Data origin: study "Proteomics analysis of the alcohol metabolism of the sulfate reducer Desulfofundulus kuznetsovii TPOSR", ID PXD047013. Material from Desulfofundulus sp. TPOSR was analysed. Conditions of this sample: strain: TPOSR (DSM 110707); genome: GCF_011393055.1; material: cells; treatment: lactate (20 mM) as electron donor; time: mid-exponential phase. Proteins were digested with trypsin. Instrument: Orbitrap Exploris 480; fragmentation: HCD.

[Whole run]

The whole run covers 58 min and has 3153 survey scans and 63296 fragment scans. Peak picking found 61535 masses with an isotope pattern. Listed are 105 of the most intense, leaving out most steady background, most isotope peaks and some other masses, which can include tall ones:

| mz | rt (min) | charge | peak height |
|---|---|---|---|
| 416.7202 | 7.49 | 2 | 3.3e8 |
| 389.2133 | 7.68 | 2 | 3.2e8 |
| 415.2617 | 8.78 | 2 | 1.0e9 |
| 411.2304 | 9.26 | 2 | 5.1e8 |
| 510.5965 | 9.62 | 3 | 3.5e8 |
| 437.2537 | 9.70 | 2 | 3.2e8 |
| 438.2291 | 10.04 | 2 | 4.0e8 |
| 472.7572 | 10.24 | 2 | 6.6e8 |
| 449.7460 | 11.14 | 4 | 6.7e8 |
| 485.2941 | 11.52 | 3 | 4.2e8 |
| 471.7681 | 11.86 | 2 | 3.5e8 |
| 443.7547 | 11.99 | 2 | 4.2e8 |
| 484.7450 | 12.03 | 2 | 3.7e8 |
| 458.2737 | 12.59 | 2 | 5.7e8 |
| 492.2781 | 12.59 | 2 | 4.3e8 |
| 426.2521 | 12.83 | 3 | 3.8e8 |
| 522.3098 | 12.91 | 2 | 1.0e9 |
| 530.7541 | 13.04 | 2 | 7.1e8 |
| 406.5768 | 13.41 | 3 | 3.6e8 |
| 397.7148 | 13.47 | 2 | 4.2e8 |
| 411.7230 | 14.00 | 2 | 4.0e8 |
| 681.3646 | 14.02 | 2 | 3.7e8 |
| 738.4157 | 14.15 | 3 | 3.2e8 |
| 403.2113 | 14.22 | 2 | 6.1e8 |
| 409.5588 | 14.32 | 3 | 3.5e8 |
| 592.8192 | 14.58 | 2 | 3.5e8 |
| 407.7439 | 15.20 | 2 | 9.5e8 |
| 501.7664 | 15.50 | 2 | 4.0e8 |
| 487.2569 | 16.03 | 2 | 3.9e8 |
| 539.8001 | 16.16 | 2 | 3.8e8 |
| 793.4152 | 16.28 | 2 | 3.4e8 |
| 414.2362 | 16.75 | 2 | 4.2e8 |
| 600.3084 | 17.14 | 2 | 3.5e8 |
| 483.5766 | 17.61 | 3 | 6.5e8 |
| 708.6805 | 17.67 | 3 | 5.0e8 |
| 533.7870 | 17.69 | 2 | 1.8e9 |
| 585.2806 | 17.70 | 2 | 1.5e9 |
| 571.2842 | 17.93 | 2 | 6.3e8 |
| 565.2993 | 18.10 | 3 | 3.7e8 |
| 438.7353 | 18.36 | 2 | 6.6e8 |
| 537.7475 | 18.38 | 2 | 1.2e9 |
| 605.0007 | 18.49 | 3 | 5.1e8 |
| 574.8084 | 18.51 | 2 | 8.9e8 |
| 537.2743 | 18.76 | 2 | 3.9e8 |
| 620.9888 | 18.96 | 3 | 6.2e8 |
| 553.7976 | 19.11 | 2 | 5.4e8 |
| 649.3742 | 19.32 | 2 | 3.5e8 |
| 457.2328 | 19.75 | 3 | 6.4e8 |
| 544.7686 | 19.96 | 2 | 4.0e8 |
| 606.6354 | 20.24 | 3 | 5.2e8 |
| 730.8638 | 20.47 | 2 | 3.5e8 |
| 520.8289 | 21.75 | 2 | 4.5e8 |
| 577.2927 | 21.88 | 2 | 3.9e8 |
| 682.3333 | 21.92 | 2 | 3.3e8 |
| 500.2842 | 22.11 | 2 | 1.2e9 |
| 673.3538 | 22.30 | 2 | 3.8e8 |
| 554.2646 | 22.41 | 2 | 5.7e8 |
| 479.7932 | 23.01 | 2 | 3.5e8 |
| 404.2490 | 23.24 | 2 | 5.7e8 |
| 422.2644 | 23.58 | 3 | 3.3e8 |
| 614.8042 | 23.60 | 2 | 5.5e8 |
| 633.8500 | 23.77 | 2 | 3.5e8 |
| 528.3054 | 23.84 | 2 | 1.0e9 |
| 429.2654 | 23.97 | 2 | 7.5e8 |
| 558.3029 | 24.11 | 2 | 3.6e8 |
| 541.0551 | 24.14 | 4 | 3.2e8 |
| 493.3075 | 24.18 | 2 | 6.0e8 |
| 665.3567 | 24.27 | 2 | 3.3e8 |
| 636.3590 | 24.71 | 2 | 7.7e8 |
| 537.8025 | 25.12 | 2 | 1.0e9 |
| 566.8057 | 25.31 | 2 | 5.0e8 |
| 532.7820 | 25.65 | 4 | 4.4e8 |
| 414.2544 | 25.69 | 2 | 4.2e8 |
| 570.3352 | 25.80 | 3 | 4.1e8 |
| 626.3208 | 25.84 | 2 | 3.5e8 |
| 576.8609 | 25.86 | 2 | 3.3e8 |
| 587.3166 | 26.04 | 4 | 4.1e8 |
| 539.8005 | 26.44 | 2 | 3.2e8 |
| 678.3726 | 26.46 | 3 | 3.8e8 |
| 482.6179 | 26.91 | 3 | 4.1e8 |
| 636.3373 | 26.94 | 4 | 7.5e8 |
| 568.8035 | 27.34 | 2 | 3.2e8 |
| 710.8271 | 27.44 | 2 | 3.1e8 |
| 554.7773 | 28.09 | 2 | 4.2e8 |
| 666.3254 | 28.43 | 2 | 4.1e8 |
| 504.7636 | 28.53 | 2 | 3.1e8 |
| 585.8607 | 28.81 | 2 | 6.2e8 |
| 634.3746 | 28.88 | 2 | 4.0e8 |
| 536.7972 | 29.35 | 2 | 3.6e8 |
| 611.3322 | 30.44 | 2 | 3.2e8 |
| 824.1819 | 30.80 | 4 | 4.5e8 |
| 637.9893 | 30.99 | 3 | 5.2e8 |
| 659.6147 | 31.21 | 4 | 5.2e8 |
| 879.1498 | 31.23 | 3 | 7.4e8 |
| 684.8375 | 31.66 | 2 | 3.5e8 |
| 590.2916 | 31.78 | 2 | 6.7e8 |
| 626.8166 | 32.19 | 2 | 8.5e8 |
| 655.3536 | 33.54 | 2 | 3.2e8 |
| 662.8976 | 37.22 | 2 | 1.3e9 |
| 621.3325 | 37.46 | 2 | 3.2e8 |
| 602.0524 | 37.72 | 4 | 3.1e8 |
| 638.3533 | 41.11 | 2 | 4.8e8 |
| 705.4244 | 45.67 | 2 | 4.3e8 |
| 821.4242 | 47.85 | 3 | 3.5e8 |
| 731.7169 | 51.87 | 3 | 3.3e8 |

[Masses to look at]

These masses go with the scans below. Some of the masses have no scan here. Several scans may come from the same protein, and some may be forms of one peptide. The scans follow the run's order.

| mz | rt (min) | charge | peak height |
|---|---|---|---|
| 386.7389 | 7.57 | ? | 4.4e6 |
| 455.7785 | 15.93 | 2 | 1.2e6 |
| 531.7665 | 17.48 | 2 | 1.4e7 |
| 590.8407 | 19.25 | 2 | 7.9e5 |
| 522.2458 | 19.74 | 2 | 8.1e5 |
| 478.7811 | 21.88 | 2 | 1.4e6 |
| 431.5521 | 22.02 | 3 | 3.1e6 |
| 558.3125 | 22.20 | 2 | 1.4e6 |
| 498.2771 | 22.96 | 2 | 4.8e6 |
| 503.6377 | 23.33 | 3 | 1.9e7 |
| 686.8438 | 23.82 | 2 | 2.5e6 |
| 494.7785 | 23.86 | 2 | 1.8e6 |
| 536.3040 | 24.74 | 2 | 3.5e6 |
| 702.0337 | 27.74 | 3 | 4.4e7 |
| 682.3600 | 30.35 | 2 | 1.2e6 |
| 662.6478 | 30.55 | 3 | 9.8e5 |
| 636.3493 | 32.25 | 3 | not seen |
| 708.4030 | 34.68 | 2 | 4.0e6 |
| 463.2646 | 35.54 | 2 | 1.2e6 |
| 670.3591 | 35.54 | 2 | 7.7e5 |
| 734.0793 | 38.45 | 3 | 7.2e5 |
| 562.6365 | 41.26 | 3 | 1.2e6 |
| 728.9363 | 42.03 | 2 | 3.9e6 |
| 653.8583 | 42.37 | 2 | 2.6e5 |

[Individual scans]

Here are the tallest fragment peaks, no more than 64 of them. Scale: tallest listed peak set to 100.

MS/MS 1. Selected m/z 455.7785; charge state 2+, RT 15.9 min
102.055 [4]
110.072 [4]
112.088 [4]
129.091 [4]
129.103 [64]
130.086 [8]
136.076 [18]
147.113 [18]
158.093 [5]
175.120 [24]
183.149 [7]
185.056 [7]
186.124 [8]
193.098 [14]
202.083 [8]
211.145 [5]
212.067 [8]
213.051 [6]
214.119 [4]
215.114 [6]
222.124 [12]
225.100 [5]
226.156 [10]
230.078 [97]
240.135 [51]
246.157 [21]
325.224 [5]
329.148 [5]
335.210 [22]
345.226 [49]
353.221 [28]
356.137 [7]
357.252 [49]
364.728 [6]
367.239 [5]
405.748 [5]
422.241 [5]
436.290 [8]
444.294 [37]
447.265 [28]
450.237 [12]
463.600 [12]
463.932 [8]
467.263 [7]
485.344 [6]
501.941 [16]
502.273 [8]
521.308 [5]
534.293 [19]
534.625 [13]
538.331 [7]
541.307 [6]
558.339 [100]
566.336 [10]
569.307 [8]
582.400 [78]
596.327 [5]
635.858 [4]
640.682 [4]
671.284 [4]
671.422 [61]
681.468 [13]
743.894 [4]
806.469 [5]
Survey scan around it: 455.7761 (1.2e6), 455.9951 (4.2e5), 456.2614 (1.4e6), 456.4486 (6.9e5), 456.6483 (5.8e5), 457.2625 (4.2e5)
Rank 1: (pyro)-QKINVVAR
P(correct): 0.99
Close rivals: n/a
Matched peaks:
- immonium R-NH3, 112.09
- y1-NH3+, 158.09
- y1+, 175.12
- int(NV-CO), 186.12
- int(NV), 214.12
- b2-H2O+, 222.12
- b2+, 240.14
- y2+, 246.16
- a3+, 325.22
- b3-H2O+, 335.21
- y3+, 345.23
- b3+, 353.22
- y4+, 444.29
- p-NH3++, 447.27
- b4-NH3+, 450.24
- b4+, 467.26
- y5-NH3+, 541.31
- y5+, 558.34
- b5+, 566.34
- y6+, 671.42

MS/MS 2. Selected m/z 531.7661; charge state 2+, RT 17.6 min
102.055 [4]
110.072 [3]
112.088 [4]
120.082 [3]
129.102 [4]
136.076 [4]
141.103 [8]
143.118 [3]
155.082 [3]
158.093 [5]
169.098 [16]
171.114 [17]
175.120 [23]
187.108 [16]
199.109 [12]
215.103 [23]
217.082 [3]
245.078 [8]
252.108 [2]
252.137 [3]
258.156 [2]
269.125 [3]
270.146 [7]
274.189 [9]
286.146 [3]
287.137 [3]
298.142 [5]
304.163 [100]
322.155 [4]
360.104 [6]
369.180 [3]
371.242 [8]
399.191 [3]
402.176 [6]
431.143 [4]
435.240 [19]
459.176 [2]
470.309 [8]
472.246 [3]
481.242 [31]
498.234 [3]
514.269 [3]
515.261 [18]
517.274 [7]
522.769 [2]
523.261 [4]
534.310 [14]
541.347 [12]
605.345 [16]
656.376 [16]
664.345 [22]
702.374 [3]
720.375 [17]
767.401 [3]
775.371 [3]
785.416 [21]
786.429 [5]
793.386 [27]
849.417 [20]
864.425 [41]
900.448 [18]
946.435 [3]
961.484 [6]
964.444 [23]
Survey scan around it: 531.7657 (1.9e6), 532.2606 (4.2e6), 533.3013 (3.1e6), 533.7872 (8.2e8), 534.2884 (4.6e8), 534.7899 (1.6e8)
Rank 1: TPAEFNEVR
P(correct): 0.99
Close rivals: n/a
Matched peaks:
- immonium E, 102.06
- immonium R-NH3, 112.09
- immonium F, 120.08
- y1-NH3+, 158.09
- a2+, 171.11
- y1+, 175.12
- b2+, 199.11
- b3-H2O+, 252.14
- b3+, 270.15
- y2+, 274.19
- int(PAE), 298.14
- b4+, 399.19
- y8++, 481.24
- y4+, 517.27
- y5+, 664.35
- y6-H2O+, 775.37
- y6+, 793.39
- y7+, 864.43
- y8+, 961.48

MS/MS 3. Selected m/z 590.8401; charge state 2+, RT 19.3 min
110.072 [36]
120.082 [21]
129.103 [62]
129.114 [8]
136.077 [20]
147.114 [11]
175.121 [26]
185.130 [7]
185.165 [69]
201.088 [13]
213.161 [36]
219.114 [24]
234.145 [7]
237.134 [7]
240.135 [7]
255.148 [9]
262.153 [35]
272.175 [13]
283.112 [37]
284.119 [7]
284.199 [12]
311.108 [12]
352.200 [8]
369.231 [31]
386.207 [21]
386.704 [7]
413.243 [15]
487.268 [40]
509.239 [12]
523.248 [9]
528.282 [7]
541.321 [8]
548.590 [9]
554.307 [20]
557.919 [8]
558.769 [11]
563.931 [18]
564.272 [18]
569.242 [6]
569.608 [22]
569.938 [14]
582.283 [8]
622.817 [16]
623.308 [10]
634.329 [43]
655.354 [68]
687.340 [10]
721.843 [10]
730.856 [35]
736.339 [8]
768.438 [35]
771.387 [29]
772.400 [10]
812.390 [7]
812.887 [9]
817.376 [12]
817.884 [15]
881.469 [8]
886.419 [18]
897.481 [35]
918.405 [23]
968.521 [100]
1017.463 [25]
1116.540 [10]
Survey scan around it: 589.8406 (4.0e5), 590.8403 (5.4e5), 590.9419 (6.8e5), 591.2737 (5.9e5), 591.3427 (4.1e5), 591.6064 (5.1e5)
Rank 1: VIAEITGQPPR
P(correct): 0.99
Close rivals: n/a
Matched peaks:
- immonium R, 129.11
- y1+, 175.12
- a2+, 185.17
- b2+, 213.16
- y2-NH3+, 255.15
- y2+, 272.18
- b3+, 284.20
- y3-NH3+, 352.20
- y3+, 369.23
- b4+, 413.24
- y5+, 554.31
- y6+, 655.35
- y7+, 768.44
- y8+, 897.48
- y9+, 968.52

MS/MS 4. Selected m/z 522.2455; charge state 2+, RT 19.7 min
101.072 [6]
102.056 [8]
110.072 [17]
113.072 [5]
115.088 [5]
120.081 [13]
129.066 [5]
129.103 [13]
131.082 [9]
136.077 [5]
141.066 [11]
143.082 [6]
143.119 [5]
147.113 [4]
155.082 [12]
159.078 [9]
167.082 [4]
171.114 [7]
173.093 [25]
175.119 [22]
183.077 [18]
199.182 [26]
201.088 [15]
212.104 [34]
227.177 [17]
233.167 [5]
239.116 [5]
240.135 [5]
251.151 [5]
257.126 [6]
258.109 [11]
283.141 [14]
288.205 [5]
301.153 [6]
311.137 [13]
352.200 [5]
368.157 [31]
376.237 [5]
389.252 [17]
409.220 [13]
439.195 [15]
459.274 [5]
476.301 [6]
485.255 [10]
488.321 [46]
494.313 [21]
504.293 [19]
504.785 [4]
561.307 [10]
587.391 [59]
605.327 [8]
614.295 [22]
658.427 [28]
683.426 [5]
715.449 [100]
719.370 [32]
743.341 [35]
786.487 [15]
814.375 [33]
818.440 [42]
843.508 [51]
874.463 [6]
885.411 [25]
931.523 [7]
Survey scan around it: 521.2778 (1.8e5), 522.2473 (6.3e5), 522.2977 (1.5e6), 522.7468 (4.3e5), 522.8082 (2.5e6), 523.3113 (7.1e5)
Rank 1: GTAAEEFYR
P(correct): 0.99
Close rivals: n/a
Matched peaks:
- immonium E, 102.06
- immonium F, 120.08
- a2+, 131.08
- immonium Y, 136.08
- b2-H2O+, 141.07
- b2+, 159.08
- y1+, 175.12
- b3-H2O+, 212.10
- b4-H2O+, 283.14
- b4+, 301.15
- y3+, 485.26
- y4+, 614.30
- y5+, 743.34
- y6+, 814.38
- y7+, 885.41

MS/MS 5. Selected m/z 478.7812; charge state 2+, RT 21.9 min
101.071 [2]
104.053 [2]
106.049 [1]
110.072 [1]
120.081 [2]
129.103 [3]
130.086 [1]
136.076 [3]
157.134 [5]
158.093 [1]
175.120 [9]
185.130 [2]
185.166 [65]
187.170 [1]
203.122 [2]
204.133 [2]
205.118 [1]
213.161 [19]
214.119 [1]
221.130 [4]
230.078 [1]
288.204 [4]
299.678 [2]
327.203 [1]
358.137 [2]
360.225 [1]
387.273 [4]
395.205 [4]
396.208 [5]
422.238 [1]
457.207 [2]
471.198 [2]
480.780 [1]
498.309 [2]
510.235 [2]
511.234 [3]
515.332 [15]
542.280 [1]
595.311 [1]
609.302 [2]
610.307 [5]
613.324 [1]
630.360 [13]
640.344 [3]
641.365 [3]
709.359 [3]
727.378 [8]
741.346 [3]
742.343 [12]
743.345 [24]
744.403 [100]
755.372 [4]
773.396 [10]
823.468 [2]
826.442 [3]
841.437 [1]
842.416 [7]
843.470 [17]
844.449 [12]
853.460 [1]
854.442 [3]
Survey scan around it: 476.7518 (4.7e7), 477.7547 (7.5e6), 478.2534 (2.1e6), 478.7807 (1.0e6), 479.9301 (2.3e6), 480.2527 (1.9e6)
Rank 1: LVNDQVLR
P(correct): 0.99
Close rivals: n/a
Matched peaks:
- immonium Q, 101.07
- y1-NH3+, 158.09
- y1+, 175.12
- a2+, 185.17
- b2+, 213.16
- int(VN), 214.12
- int(ND), 230.08
- y2+, 288.20
- b3+, 327.20
- int(NDQ), 358.14
- y3+, 387.27
- y7++, 422.24
- int(VNDQ), 457.21
- y4-NH3+, 498.31
- y4+, 515.33
- y5+, 630.36
- y6-NH3+, 727.38
- y6+, 744.40
- y7-NH3+, 826.44
- y7+, 843.47

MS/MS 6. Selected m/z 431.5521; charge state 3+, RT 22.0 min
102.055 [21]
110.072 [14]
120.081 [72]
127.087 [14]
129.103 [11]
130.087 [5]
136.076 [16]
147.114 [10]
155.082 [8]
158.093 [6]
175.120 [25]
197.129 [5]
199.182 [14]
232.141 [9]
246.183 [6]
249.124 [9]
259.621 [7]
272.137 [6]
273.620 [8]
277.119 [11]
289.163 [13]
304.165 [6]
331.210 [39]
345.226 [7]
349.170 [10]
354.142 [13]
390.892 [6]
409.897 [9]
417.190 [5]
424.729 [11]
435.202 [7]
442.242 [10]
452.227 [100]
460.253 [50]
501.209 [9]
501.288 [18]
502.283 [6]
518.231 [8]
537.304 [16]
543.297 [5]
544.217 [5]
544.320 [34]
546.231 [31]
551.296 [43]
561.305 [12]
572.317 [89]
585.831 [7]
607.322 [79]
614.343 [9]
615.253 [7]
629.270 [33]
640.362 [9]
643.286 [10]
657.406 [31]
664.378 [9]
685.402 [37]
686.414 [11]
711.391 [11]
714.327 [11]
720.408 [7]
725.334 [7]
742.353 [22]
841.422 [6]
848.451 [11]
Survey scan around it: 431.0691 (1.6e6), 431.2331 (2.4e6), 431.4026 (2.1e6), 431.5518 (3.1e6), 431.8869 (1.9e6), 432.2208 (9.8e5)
Rank 1: TDHFQLVYNR
P(correct): 0.99
Close rivals: n/a
Matched peaks:
- immonium H, 110.07
- immonium F, 120.08
- immonium Y, 136.08
- y1-NH3+, 158.09
- y1+, 175.12
- y2-NH3+, 272.14
- y2+, 289.16
- b3+, 354.14
- y3-NH3+, 435.20
- y3+, 452.23
- b4+, 501.21
- y4+, 551.30
- b5+, 629.27
- y5+, 664.38
- b6-NH3+, 725.33
- b6+, 742.35
- b7+, 841.42
Probably mixed in: RVTSGAIFEVGR [z=3] - y2+ 232.14, y3+ 331.21, y4+ 460.25, b6+ 572.32, y5+ 607.32, b7+ 685.40, y6+ 720.41

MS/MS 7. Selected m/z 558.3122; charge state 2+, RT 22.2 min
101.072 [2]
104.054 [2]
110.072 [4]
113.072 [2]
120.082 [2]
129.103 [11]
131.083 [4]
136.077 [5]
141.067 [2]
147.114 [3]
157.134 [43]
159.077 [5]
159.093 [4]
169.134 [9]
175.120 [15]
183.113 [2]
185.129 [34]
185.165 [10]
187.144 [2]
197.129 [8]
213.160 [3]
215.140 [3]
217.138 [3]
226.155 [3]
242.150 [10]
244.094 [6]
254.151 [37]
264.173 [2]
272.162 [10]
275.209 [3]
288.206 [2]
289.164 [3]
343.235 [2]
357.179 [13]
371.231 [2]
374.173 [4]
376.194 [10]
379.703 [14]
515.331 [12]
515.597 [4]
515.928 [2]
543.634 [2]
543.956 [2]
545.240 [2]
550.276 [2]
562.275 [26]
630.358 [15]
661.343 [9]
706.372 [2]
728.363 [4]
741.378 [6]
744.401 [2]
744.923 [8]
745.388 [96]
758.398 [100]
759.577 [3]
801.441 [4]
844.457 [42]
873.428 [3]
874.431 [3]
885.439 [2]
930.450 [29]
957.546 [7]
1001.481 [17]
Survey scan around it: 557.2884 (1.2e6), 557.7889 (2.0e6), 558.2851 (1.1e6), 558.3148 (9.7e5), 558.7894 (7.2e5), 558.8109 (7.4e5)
Compared with scan 5, this peptide measures about 159.06 Da heavier. Shared peaks include that scan's y1+, y2+, y4+ and y5+.
Rank 1: GTLVN(deam)DQVLR
P(correct): 0.99
Close rivals: n/a
Matched peaks:
- immonium Q, 101.07
- a2+, 131.08
- b2-H2O+, 141.07
- b2+, 159.08
- y1+, 175.12
- b3-H2O+, 254.15
- b3+, 272.16
- y2+, 288.21
- a4+, 343.24
- b4+, 371.23
- y4+, 515.33
- y5+, 630.36
- y6-NH3+, 728.36
- y6+, 745.39
- y7+, 844.46
- y8+, 957.55

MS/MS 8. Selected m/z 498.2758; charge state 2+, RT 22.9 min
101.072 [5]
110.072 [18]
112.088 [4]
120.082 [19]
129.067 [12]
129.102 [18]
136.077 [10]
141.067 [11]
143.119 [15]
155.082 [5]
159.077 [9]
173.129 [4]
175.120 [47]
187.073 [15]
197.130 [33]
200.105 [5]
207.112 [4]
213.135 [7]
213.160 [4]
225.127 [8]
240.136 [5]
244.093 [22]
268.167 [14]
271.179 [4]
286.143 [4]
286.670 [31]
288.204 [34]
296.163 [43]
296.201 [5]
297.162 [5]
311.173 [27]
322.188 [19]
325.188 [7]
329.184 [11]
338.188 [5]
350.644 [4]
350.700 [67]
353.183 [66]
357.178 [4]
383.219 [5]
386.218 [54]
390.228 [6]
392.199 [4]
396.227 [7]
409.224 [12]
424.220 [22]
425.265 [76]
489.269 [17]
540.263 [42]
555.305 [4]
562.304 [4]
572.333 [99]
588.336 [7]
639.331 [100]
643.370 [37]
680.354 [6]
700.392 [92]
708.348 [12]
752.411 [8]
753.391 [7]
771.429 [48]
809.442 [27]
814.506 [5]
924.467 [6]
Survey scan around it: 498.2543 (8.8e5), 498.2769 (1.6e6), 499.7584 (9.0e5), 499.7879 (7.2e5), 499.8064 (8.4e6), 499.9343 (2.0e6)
Rank 1: (pyro)-ELAGAFHLR
P(correct): 0.75
Close rivals: n/a
Matched peaks:
- int(AG-CO), 101.07
- immonium H, 110.07
- immonium R-NH3, 112.09
- immonium F, 120.08
- int(AG), 129.07
- y1+, 175.12
- a2+, 197.13
- int(AGA), 200.11
- b2-H2O+, 207.11
- b2+, 225.13
- a3+, 268.17
- y2-NH3+, 271.18
- y4++, 286.67
- y2+, 288.20
- b3+, 296.16
- y5++, 322.19
- a4+, 325.19
- y6++, 350.70
- b4+, 353.18
- y7++, 386.22
- a5+, 396.23
- b5+, 424.22
- y3+, 425.27
- p-H2O++, 489.27
- y4-NH3+, 555.31
- y4+, 572.33
- y5+, 643.37
- a7+, 680.35
- y6+, 700.39
- b7+, 708.35
- y7+, 771.43

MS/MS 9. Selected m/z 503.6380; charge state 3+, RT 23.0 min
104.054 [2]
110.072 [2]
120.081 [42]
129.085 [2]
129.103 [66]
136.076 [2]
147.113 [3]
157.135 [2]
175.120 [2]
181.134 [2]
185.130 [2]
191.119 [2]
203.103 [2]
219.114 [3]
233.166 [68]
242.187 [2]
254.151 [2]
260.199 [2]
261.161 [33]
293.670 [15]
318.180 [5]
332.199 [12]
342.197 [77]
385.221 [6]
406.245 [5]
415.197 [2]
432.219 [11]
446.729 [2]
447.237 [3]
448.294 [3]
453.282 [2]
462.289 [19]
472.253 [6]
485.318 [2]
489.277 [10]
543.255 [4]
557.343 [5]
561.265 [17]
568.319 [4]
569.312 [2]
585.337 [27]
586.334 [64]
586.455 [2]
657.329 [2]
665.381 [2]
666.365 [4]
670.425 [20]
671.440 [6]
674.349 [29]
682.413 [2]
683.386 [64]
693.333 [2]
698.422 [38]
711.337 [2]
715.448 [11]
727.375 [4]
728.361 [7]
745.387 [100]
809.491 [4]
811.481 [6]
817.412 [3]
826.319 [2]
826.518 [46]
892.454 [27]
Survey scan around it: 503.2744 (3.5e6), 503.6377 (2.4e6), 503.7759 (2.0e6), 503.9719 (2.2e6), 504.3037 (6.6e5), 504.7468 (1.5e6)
Rank 1: RLDSLIKPPGSLGR
P(correct): 0.99
Close rivals: n/a
Matched peaks:
- y1+, 175.12
- int(IK), 242.19
- y6++, 293.67
- y7++, 342.20
- b3+, 385.22
- y8++, 406.25
- b8-H2O++, 453.28
- b8++, 462.29
- b4+, 472.25
- y5+, 489.28
- a5+, 557.34
- y6-NH3+, 569.31
- b5+, 585.34
- y6+, 586.33
- y7-H2O+, 665.38
- y7-NH3+, 666.37
- a6+, 670.43
- y7+, 683.39
- b6+, 698.42
- b7-NH3+, 809.49
- y8+, 811.48
- b7+, 826.52

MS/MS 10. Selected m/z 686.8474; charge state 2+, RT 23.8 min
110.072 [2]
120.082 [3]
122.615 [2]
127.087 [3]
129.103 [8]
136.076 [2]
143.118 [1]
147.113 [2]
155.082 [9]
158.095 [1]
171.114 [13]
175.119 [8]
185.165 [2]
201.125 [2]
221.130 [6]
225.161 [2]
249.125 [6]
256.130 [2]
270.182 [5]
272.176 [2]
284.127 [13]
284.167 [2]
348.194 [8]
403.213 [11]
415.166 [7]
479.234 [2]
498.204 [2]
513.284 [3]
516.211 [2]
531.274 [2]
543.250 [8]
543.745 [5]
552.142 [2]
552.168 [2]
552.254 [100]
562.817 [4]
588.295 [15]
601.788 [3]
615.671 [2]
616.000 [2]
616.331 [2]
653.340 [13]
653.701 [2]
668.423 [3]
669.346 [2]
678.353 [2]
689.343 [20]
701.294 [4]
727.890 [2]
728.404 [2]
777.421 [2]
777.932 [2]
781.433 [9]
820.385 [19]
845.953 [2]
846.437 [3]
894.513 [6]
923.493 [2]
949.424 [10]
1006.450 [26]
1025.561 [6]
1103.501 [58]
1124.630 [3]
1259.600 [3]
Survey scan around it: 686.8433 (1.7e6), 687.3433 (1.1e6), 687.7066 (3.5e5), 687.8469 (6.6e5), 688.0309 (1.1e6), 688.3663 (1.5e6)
Rank 1: IGVPGEMTGQPMR
P(correct): 0.90
Close rivals: n/a
Matched peaks:
- int(PG-CO), 127.09
- a2+, 143.12
- int(PG), 155.08
- y1-NH3+, 158.10
- b2+, 171.11
- y1+, 175.12
- b3+, 270.18
- int(PGE), 284.13
- y3+, 403.21
- int(PGEM), 415.17
- int(PGEMT), 516.21
- y4+, 531.27
- y10-H2O++, 543.25
- y10-NH3++, 543.75
- y10++, 552.25
- y5+, 588.30
- y11++, 601.79
- y6+, 689.34
- y7+, 820.39
- y8+, 949.42
- y9+, 1006.45
- y10+, 1103.50
- y12+, 1259.60

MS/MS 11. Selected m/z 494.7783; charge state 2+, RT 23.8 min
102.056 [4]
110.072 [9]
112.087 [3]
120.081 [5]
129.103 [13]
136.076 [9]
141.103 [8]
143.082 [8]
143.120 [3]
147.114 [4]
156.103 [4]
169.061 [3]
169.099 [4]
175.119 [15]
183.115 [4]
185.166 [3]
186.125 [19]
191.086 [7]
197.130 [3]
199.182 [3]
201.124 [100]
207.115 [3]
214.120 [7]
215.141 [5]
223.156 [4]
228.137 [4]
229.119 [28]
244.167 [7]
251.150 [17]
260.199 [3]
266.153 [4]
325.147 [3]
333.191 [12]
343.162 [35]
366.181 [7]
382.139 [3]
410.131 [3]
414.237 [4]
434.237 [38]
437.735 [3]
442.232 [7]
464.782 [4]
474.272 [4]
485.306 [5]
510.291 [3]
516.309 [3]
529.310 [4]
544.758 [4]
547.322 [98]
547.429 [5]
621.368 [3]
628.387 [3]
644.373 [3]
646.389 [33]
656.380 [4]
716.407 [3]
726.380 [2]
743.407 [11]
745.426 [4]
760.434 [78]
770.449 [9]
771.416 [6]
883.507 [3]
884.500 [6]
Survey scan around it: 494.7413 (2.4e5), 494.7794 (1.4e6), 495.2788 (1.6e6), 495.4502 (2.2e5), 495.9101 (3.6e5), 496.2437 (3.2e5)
Rank 1: DINVLTGTR
P(correct): 0.99
Close rivals: n/a
Matched peaks:
- immonium R-NH3, 112.09
- y1+, 175.12
- int(NV-CO), 186.13
- int(LT-H2O), 197.13
- a2+, 201.12
- int(NV), 214.12
- int(LT), 215.14
- int(IN), 228.14
- b2+, 229.12
- b3-H2O+, 325.15
- y3+, 333.19
- b3+, 343.16
- a4+, 414.24
- y4+, 434.24
- b4+, 442.23
- y5-H2O+, 529.31
- y5+, 547.32
- y6-H2O+, 628.39
- y6+, 646.39
- y7-NH3+, 743.41
- y7+, 760.43

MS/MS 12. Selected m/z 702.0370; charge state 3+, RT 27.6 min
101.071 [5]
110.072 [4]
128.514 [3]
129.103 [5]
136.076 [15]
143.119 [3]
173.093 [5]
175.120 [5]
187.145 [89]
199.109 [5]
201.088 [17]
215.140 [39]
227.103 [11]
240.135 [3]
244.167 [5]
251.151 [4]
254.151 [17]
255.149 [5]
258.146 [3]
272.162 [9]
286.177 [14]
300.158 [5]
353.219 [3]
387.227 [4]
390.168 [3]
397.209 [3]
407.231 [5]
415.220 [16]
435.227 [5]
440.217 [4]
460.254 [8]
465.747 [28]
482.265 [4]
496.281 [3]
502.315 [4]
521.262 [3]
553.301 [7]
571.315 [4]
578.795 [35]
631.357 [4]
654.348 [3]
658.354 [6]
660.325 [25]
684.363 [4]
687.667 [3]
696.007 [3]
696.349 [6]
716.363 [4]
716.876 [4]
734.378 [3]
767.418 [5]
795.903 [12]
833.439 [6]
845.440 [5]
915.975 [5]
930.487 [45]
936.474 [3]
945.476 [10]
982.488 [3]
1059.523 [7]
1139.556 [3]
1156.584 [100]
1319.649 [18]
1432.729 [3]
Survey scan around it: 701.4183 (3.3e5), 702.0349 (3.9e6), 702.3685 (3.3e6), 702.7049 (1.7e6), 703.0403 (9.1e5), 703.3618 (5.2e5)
Rank 1: TIAEVGTLYPEPMAEAQKR
P(correct): 0.90
Close rivals: n/a
Matched peaks:
- immonium Q, 101.07
- immonium Y, 136.08
- int(AE-CO), 173.09
- y1+, 175.12
- a2+, 187.15
- int(PE-CO), 199.11
- int(AE), 201.09
- b2+, 215.14
- int(PE), 227.10
- int(VGT-H2O), 240.14
- int(GTL-H2O), 254.15
- int(VGT), 258.15
- int(GTL), 272.16
- b3+, 286.18
- int(AEV), 300.16
- a4+, 387.23
- int(YPE), 390.17
- b4-H2O+, 397.21
- b4+, 415.22
- int(GTLY), 435.23
- y8++, 465.75
- b5-H2O+, 496.28
- y4+, 502.32
- y9-H2O++, 521.26
- b6-H2O+, 553.30
- b6+, 571.32
- y10++, 578.80
- y5+, 631.36
- b7-H2O+, 654.35
- y11++, 660.33
- p-NH3+++, 696.35
- y12++, 716.88
- y14++, 795.90
- y7+, 833.44
- y15++, 845.44
- y8+, 930.49
- y17-H2O++, 936.47
- y17++, 945.48
- y9+, 1059.52
- y10-NH3+, 1139.56
- y10+, 1156.58
- y11+, 1319.65
- y12+, 1432.73

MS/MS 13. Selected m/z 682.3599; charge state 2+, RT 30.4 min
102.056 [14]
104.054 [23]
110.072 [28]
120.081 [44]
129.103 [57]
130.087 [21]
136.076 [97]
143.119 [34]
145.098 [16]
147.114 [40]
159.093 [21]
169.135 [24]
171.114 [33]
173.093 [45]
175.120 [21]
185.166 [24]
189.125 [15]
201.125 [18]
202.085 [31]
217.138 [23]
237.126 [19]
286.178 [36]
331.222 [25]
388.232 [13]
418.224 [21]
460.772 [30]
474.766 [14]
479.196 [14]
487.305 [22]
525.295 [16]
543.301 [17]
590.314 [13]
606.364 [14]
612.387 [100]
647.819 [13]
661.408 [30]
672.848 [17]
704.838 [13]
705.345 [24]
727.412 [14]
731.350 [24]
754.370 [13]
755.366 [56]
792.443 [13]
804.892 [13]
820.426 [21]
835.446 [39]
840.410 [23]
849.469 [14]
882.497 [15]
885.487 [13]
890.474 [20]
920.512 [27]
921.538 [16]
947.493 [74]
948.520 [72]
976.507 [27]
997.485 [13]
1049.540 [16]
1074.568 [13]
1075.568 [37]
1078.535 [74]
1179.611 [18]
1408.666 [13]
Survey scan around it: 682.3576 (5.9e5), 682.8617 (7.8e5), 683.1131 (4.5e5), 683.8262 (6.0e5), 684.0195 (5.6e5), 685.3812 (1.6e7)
Rank 1: TAIMGYDPIVGAR
P(correct): 0.99
Close rivals: n/a
Matched peaks:
- immonium M, 104.05
- immonium Y, 136.08
- a2+, 145.10
- b2+, 173.09
- y1+, 175.12
- b3+, 286.18
- y6+, 612.39
- y7+, 727.41
- y8+, 890.47
- y9+, 947.49
- y10+, 1078.54

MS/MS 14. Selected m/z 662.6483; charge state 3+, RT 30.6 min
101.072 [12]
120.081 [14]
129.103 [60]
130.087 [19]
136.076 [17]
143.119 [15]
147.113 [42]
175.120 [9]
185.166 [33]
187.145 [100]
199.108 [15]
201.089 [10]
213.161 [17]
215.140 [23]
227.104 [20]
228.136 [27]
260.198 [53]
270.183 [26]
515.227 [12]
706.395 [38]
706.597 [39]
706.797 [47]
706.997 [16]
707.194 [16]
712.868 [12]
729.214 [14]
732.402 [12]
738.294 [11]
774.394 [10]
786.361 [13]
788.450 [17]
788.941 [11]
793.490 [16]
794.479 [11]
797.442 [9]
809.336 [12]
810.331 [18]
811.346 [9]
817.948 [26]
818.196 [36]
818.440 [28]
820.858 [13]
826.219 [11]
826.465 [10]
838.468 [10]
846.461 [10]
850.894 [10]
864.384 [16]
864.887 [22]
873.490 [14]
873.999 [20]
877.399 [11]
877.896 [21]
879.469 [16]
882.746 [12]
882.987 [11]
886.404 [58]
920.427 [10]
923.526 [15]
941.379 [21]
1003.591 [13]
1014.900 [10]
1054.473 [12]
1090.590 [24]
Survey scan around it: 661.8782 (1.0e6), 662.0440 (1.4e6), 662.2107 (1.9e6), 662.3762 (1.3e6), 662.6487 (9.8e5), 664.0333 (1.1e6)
Rank 1: TIAEVGTLYPEPMAEAQK plus a calcium ion in place of two protons (+37.947 Da), site not determined
P(correct): 0.30
Close rivals: n/a
Matched peaks:
- immonium Q, 101.07
- y1-H2O+, 129.10
- y1-NH3+, 130.09
- immonium Y, 136.08
- y1+, 147.11
- a2+, 187.15
- b2+, 215.14
- y7+, 774.39
- y14++, 786.36
- y15++, 850.89
- y16-H2O++, 877.40
- y16-NH3++, 877.90
- y16++, 886.40
- y8+, 941.38

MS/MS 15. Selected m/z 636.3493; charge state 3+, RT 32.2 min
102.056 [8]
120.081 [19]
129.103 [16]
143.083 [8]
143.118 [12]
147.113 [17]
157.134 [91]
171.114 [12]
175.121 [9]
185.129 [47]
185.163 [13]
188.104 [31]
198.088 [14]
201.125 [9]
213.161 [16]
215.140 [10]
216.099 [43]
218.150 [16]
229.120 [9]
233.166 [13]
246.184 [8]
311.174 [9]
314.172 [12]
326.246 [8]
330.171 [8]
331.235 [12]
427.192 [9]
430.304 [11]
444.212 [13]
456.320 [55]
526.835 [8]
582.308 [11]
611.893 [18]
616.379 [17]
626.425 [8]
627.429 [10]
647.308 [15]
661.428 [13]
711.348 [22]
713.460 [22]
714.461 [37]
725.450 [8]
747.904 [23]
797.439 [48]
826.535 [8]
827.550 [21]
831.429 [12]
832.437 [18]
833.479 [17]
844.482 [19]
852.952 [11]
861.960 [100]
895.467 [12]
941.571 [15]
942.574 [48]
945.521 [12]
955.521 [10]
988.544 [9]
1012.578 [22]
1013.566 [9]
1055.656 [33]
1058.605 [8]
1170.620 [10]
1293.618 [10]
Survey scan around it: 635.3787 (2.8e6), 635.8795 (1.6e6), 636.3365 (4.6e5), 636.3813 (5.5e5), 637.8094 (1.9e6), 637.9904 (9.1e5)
Rank 1: ALEVNRPDPADALDVLAK
P(correct): 0.99
Close rivals: n/a
Matched peaks:
- immonium E, 102.06
- y1-H2O+, 129.10
- y1+, 147.11
- a2+, 157.13
- b2+, 185.13
- y2-NH3+, 201.13
- y2+, 218.15
- b3+, 314.17
- y3+, 331.24
- y4+, 430.30
- y14++, 747.90
- y15++, 797.44
- y8+, 844.48
- y16-H2O++, 852.95
- y16++, 861.96
- b8+, 895.47
- y10+, 1012.58
Probably mixed in: NTLDLSAVPLVK [z=2] - b2+ 216.10, y2+ 246.18, b4+ 444.21, y4+ 456.32, y6+ 626.43, y7+ 713.46, y9+ 941.57

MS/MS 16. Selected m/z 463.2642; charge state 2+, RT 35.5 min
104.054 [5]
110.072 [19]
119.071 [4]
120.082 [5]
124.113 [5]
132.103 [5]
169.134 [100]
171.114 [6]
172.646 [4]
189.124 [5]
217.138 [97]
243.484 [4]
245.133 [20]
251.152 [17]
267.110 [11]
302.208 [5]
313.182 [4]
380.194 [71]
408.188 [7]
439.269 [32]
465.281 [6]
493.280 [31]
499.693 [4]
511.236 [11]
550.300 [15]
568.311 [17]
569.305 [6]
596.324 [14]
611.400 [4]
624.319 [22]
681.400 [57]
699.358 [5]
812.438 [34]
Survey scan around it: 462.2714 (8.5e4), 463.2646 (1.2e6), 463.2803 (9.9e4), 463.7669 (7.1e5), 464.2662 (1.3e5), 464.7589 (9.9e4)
Rank 1: LMLEHLGL
P(correct): 0.99
Close rivals: n/a
Matched peaks:
- immonium M, 104.05
- immonium H, 110.07
- y1+, 132.10
- y2-H2O+, 171.11
- y2+, 189.12
- a2+, 217.14
- b2+, 245.13
- int(HL), 251.15
- int(EH), 267.11
- y3+, 302.21
- int(LEH), 380.19
- y4+, 439.27
- int(LEHL), 493.28
- int(MLEH), 511.24
- y5-H2O+, 550.30
- y5+, 568.31
- a5+, 596.32
- b5+, 624.32
- y6+, 681.40
- y7+, 812.44

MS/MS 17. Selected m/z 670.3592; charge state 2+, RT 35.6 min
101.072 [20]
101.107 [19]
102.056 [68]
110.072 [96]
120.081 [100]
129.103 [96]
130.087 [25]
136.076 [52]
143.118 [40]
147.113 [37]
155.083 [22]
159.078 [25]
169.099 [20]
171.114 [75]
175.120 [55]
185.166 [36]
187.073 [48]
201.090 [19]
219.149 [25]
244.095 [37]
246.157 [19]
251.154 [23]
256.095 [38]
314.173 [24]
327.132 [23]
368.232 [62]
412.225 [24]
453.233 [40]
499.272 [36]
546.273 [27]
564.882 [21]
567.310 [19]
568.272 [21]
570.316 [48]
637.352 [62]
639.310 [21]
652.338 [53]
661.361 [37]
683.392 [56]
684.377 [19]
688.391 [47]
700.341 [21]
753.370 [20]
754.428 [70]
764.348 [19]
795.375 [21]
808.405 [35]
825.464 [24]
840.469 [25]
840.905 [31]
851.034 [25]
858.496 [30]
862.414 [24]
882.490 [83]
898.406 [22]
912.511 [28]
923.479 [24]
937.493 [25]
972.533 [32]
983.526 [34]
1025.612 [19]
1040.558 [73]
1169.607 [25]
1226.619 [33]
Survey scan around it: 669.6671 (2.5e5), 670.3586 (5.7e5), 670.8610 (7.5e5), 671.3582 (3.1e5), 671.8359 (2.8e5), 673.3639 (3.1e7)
Rank 1: LGEGTGAALAMHLV
P(correct): 0.99
Close rivals: n/a
Matched peaks:
- immonium E, 102.06
- immonium H, 110.07
- a2+, 143.12
- b2+, 171.11
- int(GEG), 244.10
- y3+, 368.23
- y4+, 499.27
- b12-H2O++, 546.27
- b7-H2O+, 568.27
- y5+, 570.32
- b8-H2O+, 639.31
- p-H2O++, 661.36
- y6+, 683.39
- y7+, 754.43
- y8+, 825.46
- y9+, 882.49
- y10+, 983.53
- y11+, 1040.56
- y12+, 1169.61
- y13+, 1226.62

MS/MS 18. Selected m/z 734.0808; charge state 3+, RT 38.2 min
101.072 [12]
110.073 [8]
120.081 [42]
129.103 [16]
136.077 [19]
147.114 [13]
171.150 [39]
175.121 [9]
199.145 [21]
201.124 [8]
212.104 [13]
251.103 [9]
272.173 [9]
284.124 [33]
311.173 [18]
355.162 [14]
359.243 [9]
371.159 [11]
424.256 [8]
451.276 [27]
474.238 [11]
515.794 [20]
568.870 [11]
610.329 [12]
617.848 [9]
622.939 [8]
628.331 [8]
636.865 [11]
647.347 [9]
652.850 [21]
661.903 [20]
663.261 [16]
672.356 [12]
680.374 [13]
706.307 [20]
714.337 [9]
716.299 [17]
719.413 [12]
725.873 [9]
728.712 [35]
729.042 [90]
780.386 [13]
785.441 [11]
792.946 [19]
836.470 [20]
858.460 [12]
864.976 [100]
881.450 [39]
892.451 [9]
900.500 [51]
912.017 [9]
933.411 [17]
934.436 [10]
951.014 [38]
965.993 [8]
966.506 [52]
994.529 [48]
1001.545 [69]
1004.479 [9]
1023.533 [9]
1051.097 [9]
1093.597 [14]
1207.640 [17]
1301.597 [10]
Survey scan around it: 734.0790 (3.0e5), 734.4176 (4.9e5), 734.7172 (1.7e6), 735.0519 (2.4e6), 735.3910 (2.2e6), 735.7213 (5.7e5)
Rank 1: VVTTAGSFDADLVVVAAGVRPR
P(correct): 0.99
Close rivals: n/a
Matched peaks:
- immonium F, 120.08
- a2+, 171.15
- y1+, 175.12
- b2+, 199.15
- y2+, 272.17
- y11++, 568.87
- y13++, 661.90
- y14++, 719.41
- y15++, 792.95
- y16++, 836.47
- y17++, 864.98
- y18++, 900.50
- y19++, 951.01
- y20++, 1001.55
- y21++, 1051.10

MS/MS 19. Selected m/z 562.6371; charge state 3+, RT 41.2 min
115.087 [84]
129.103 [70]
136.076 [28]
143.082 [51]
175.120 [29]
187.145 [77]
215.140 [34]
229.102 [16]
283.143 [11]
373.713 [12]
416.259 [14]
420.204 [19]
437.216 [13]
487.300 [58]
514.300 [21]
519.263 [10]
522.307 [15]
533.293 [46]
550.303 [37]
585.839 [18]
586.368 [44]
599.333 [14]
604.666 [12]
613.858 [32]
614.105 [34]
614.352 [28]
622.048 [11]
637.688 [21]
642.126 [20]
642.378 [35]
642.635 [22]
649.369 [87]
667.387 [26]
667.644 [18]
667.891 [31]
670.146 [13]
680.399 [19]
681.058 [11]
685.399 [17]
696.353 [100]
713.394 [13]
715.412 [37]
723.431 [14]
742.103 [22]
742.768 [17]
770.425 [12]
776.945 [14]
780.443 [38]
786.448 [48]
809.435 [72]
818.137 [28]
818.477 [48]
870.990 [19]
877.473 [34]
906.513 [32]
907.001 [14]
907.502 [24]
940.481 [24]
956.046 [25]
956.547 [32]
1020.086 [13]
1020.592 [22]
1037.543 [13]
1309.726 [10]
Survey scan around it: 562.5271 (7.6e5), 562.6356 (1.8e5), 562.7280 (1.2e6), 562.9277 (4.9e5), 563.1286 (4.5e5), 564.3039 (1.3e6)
Rank 1: EHLGLVPMLYLNMR
P(correct): 0.98
Close rivals: n/a
Matched peaks:
- immonium Y, 136.08
- y1+, 175.12
- b7++, 373.71
- y3+, 420.20
- b4+, 437.22
- y8++, 519.26
- a5+, 522.31
- y4+, 533.29
- b5+, 550.30
- b6+, 649.37
- y5+, 696.35
- y13-NH3++, 770.43
- y6+, 809.44
- b8+, 877.47
- y7+, 940.48
- y8+, 1037.54

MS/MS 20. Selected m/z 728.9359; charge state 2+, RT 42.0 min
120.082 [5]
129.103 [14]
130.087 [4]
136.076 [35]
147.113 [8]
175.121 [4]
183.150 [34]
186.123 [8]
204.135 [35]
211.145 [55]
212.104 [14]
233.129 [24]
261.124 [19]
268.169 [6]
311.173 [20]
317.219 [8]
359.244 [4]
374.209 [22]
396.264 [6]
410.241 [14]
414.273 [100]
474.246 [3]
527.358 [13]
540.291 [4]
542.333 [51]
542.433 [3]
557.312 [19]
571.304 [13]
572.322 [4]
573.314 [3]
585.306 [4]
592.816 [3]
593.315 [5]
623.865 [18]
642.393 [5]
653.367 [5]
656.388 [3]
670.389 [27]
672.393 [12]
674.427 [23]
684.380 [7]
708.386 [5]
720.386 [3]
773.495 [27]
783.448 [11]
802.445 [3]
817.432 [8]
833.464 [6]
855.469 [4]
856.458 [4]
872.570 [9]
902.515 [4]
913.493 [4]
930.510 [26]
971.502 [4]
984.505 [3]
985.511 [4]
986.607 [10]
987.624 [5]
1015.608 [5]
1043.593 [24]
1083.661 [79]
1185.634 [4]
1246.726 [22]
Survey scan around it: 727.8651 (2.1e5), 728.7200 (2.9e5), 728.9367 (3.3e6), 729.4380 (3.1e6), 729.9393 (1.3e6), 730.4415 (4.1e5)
Rank 1: LPYPNVVFIPLGK
P(correct): 0.99
Close rivals: n/a
Matched peaks:
- immonium F, 120.08
- y1-H2O+, 129.10
- y1-NH3+, 130.09
- immonium Y, 136.08
- y1+, 147.11
- a2+, 183.15
- y2-H2O+, 186.12
- y2+, 204.14
- b2+, 211.15
- int(PN), 212.10
- int(PY-CO), 233.13
- int(PY), 261.12
- int(PLG), 268.17
- int(PNV), 311.17
- y3+, 317.22
- b3+, 374.21
- y4-H2O+, 396.26
- int(PNVV), 410.24
- y4+, 414.27
- y5+, 527.36
- y10++, 542.33
- a5+, 557.31
- b5+, 585.31
- y11++, 623.87
- y12++, 672.39
- y6+, 674.43
- b6+, 684.38
- y7+, 773.50
- b7+, 783.45
- y8+, 872.57
- a8+, 902.52
- b8-NH3+, 913.49
- b8+, 930.51
- y9+, 986.61
- a9+, 1015.61
- b9+, 1043.59
- y10+, 1083.66
- y11+, 1246.73

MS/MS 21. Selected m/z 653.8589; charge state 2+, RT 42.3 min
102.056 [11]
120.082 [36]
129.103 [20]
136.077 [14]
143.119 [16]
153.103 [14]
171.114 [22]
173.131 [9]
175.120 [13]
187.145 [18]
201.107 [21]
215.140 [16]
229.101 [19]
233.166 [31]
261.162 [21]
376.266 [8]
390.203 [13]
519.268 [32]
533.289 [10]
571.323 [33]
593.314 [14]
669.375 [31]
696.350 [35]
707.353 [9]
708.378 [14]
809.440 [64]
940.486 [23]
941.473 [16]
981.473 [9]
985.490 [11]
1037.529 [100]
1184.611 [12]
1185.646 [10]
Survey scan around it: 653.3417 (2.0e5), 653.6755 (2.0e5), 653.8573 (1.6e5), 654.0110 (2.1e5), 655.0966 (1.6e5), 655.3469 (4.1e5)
Against scan 19, the neutral mass is about 379.19 Da lighter. Shared peaks include scan 19's y1+, y4+, y5+, y6+, y7+, y8+ and y8++. Shifted by that mass: that scan's b5+ to 171.11 (b2+ here).
Rank 1: GLVPMLYLNMR
P(correct): 0.99
Close rivals: n/a
Matched peaks:
- immonium Y, 136.08
- a2+, 143.12
- b2-H2O+, 153.10
- b2+, 171.11
- y1+, 175.12
- int(PM-CO), 201.11
- int(PM), 229.10
- y8++, 519.27
- y4+, 533.29
- y5+, 696.35
- y6+, 809.44
- y7+, 940.49
- y8+, 1037.53

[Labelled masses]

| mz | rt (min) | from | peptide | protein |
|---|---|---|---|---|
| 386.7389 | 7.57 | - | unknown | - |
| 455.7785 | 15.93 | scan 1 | (pyro)-QKINVVAR | cobT |
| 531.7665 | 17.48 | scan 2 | TPAEFNEVR | NADPH-dependent 2,4-dienoyl-CoA reductase, sulfur reductase (A0A1M6LXL7) |
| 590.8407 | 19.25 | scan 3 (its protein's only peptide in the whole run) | VIAEITGQPPR | Peptidoglycan/xylan/chitin deacetylase, PgdA/CDA1 family (A0A1M6CA65) (rests on one peptide) |
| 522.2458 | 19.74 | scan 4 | GTAAEEFYR | Type I phosphodiesterase / nucleotide pyrophosphatase (A0A1M6J6Q6) |
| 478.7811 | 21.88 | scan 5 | LVNDQVLR | cobT |
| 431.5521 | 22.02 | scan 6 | TDHFQLVYNR | Pilus assembly protein CpaE (A0A1M6IE79) |
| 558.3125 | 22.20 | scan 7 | GTLVN(deam)DQVLR | cobT |
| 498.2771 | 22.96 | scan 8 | (pyro)-ELAGAFHLR (uncertain) | Pilus assembly protein CpaE (A0A1M6IE79), if the peptide is right |
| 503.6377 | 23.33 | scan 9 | RLDSLIKPPGSLGR | cobT |
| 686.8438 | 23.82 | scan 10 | IGVPGEMTGQPMR | Type I phosphodiesterase / nucleotide pyrophosphatase (A0A1M6J6Q6) |
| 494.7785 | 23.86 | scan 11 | DINVLTGTR | NADPH-dependent 2,4-dienoyl-CoA reductase, sulfur reductase (A0A1M6LXL7) |
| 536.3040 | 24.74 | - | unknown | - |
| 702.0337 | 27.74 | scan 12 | TIAEVGTLYPEPMAEAQKR | cobT |
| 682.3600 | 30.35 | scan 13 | TAIMGYDPIVGAR | Type I phosphodiesterase / nucleotide pyrophosphatase (A0A1M6J6Q6) |
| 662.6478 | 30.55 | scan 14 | TIAEVGTLYPEPMAEAQK with a calcium ion in place of two protons (+37.947 Da); the site is not settled (only a guess) | cobT, if the peptide is right |
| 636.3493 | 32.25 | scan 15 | ALEVNRPDPADALDVLAK | cobT |
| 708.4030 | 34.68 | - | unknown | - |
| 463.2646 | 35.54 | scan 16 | LMLEHLGL | cobT |
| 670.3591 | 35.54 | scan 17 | LGEGTGAALAMHLV | cobT |
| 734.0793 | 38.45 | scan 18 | VVTTAGSFDADLVVVAAGVRPR | NADPH-dependent 2,4-dienoyl-CoA reductase, sulfur reductase (A0A1M6LXL7) |
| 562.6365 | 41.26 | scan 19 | EHLGLVPMLYLNMR | cobT |
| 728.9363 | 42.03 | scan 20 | LPYPNVVFIPLGK | NADPH-dependent 2,4-dienoyl-CoA reductase, sulfur reductase (A0A1M6LXL7) |
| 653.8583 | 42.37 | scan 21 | GLVPMLYLNMR | cobT |

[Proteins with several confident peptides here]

- Scans 1, 5, 7, 9, 12, 15, 16, 17, 19 and 21: 10 peptides of Nicotinate-nucleotide--dimethylbenzimidazole phosphoribosyltransferase (cobT, A0A1M6EZJ1, Desulfofundulus thermosubterraneus). These scans cover residues 6-37, 201-236 and 297-327 of its 355 residues. Scan 14 may belong here too.
- Scans 2, 11, 18 and 20: 4 peptides of NADPH-dependent 2,4-dienoyl-CoA reductase, sulfur reductase (SAMN02745219_03268, A0A1M6LXL7, Desulfofundulus thermosubterraneus). These scans cover residues 82-90, 238-259 and 488-509 of its 569 residues.
- Scans 4, 10 and 13: 3 peptides of Type I phosphodiesterase / nucleotide pyrophosphatase (SAMN02745219_02527, A0A1M6J6Q6, Desulfofundulus thermosubterraneus). These scans cover residues 127-135, 358-370 and 508-520 of its 752 residues.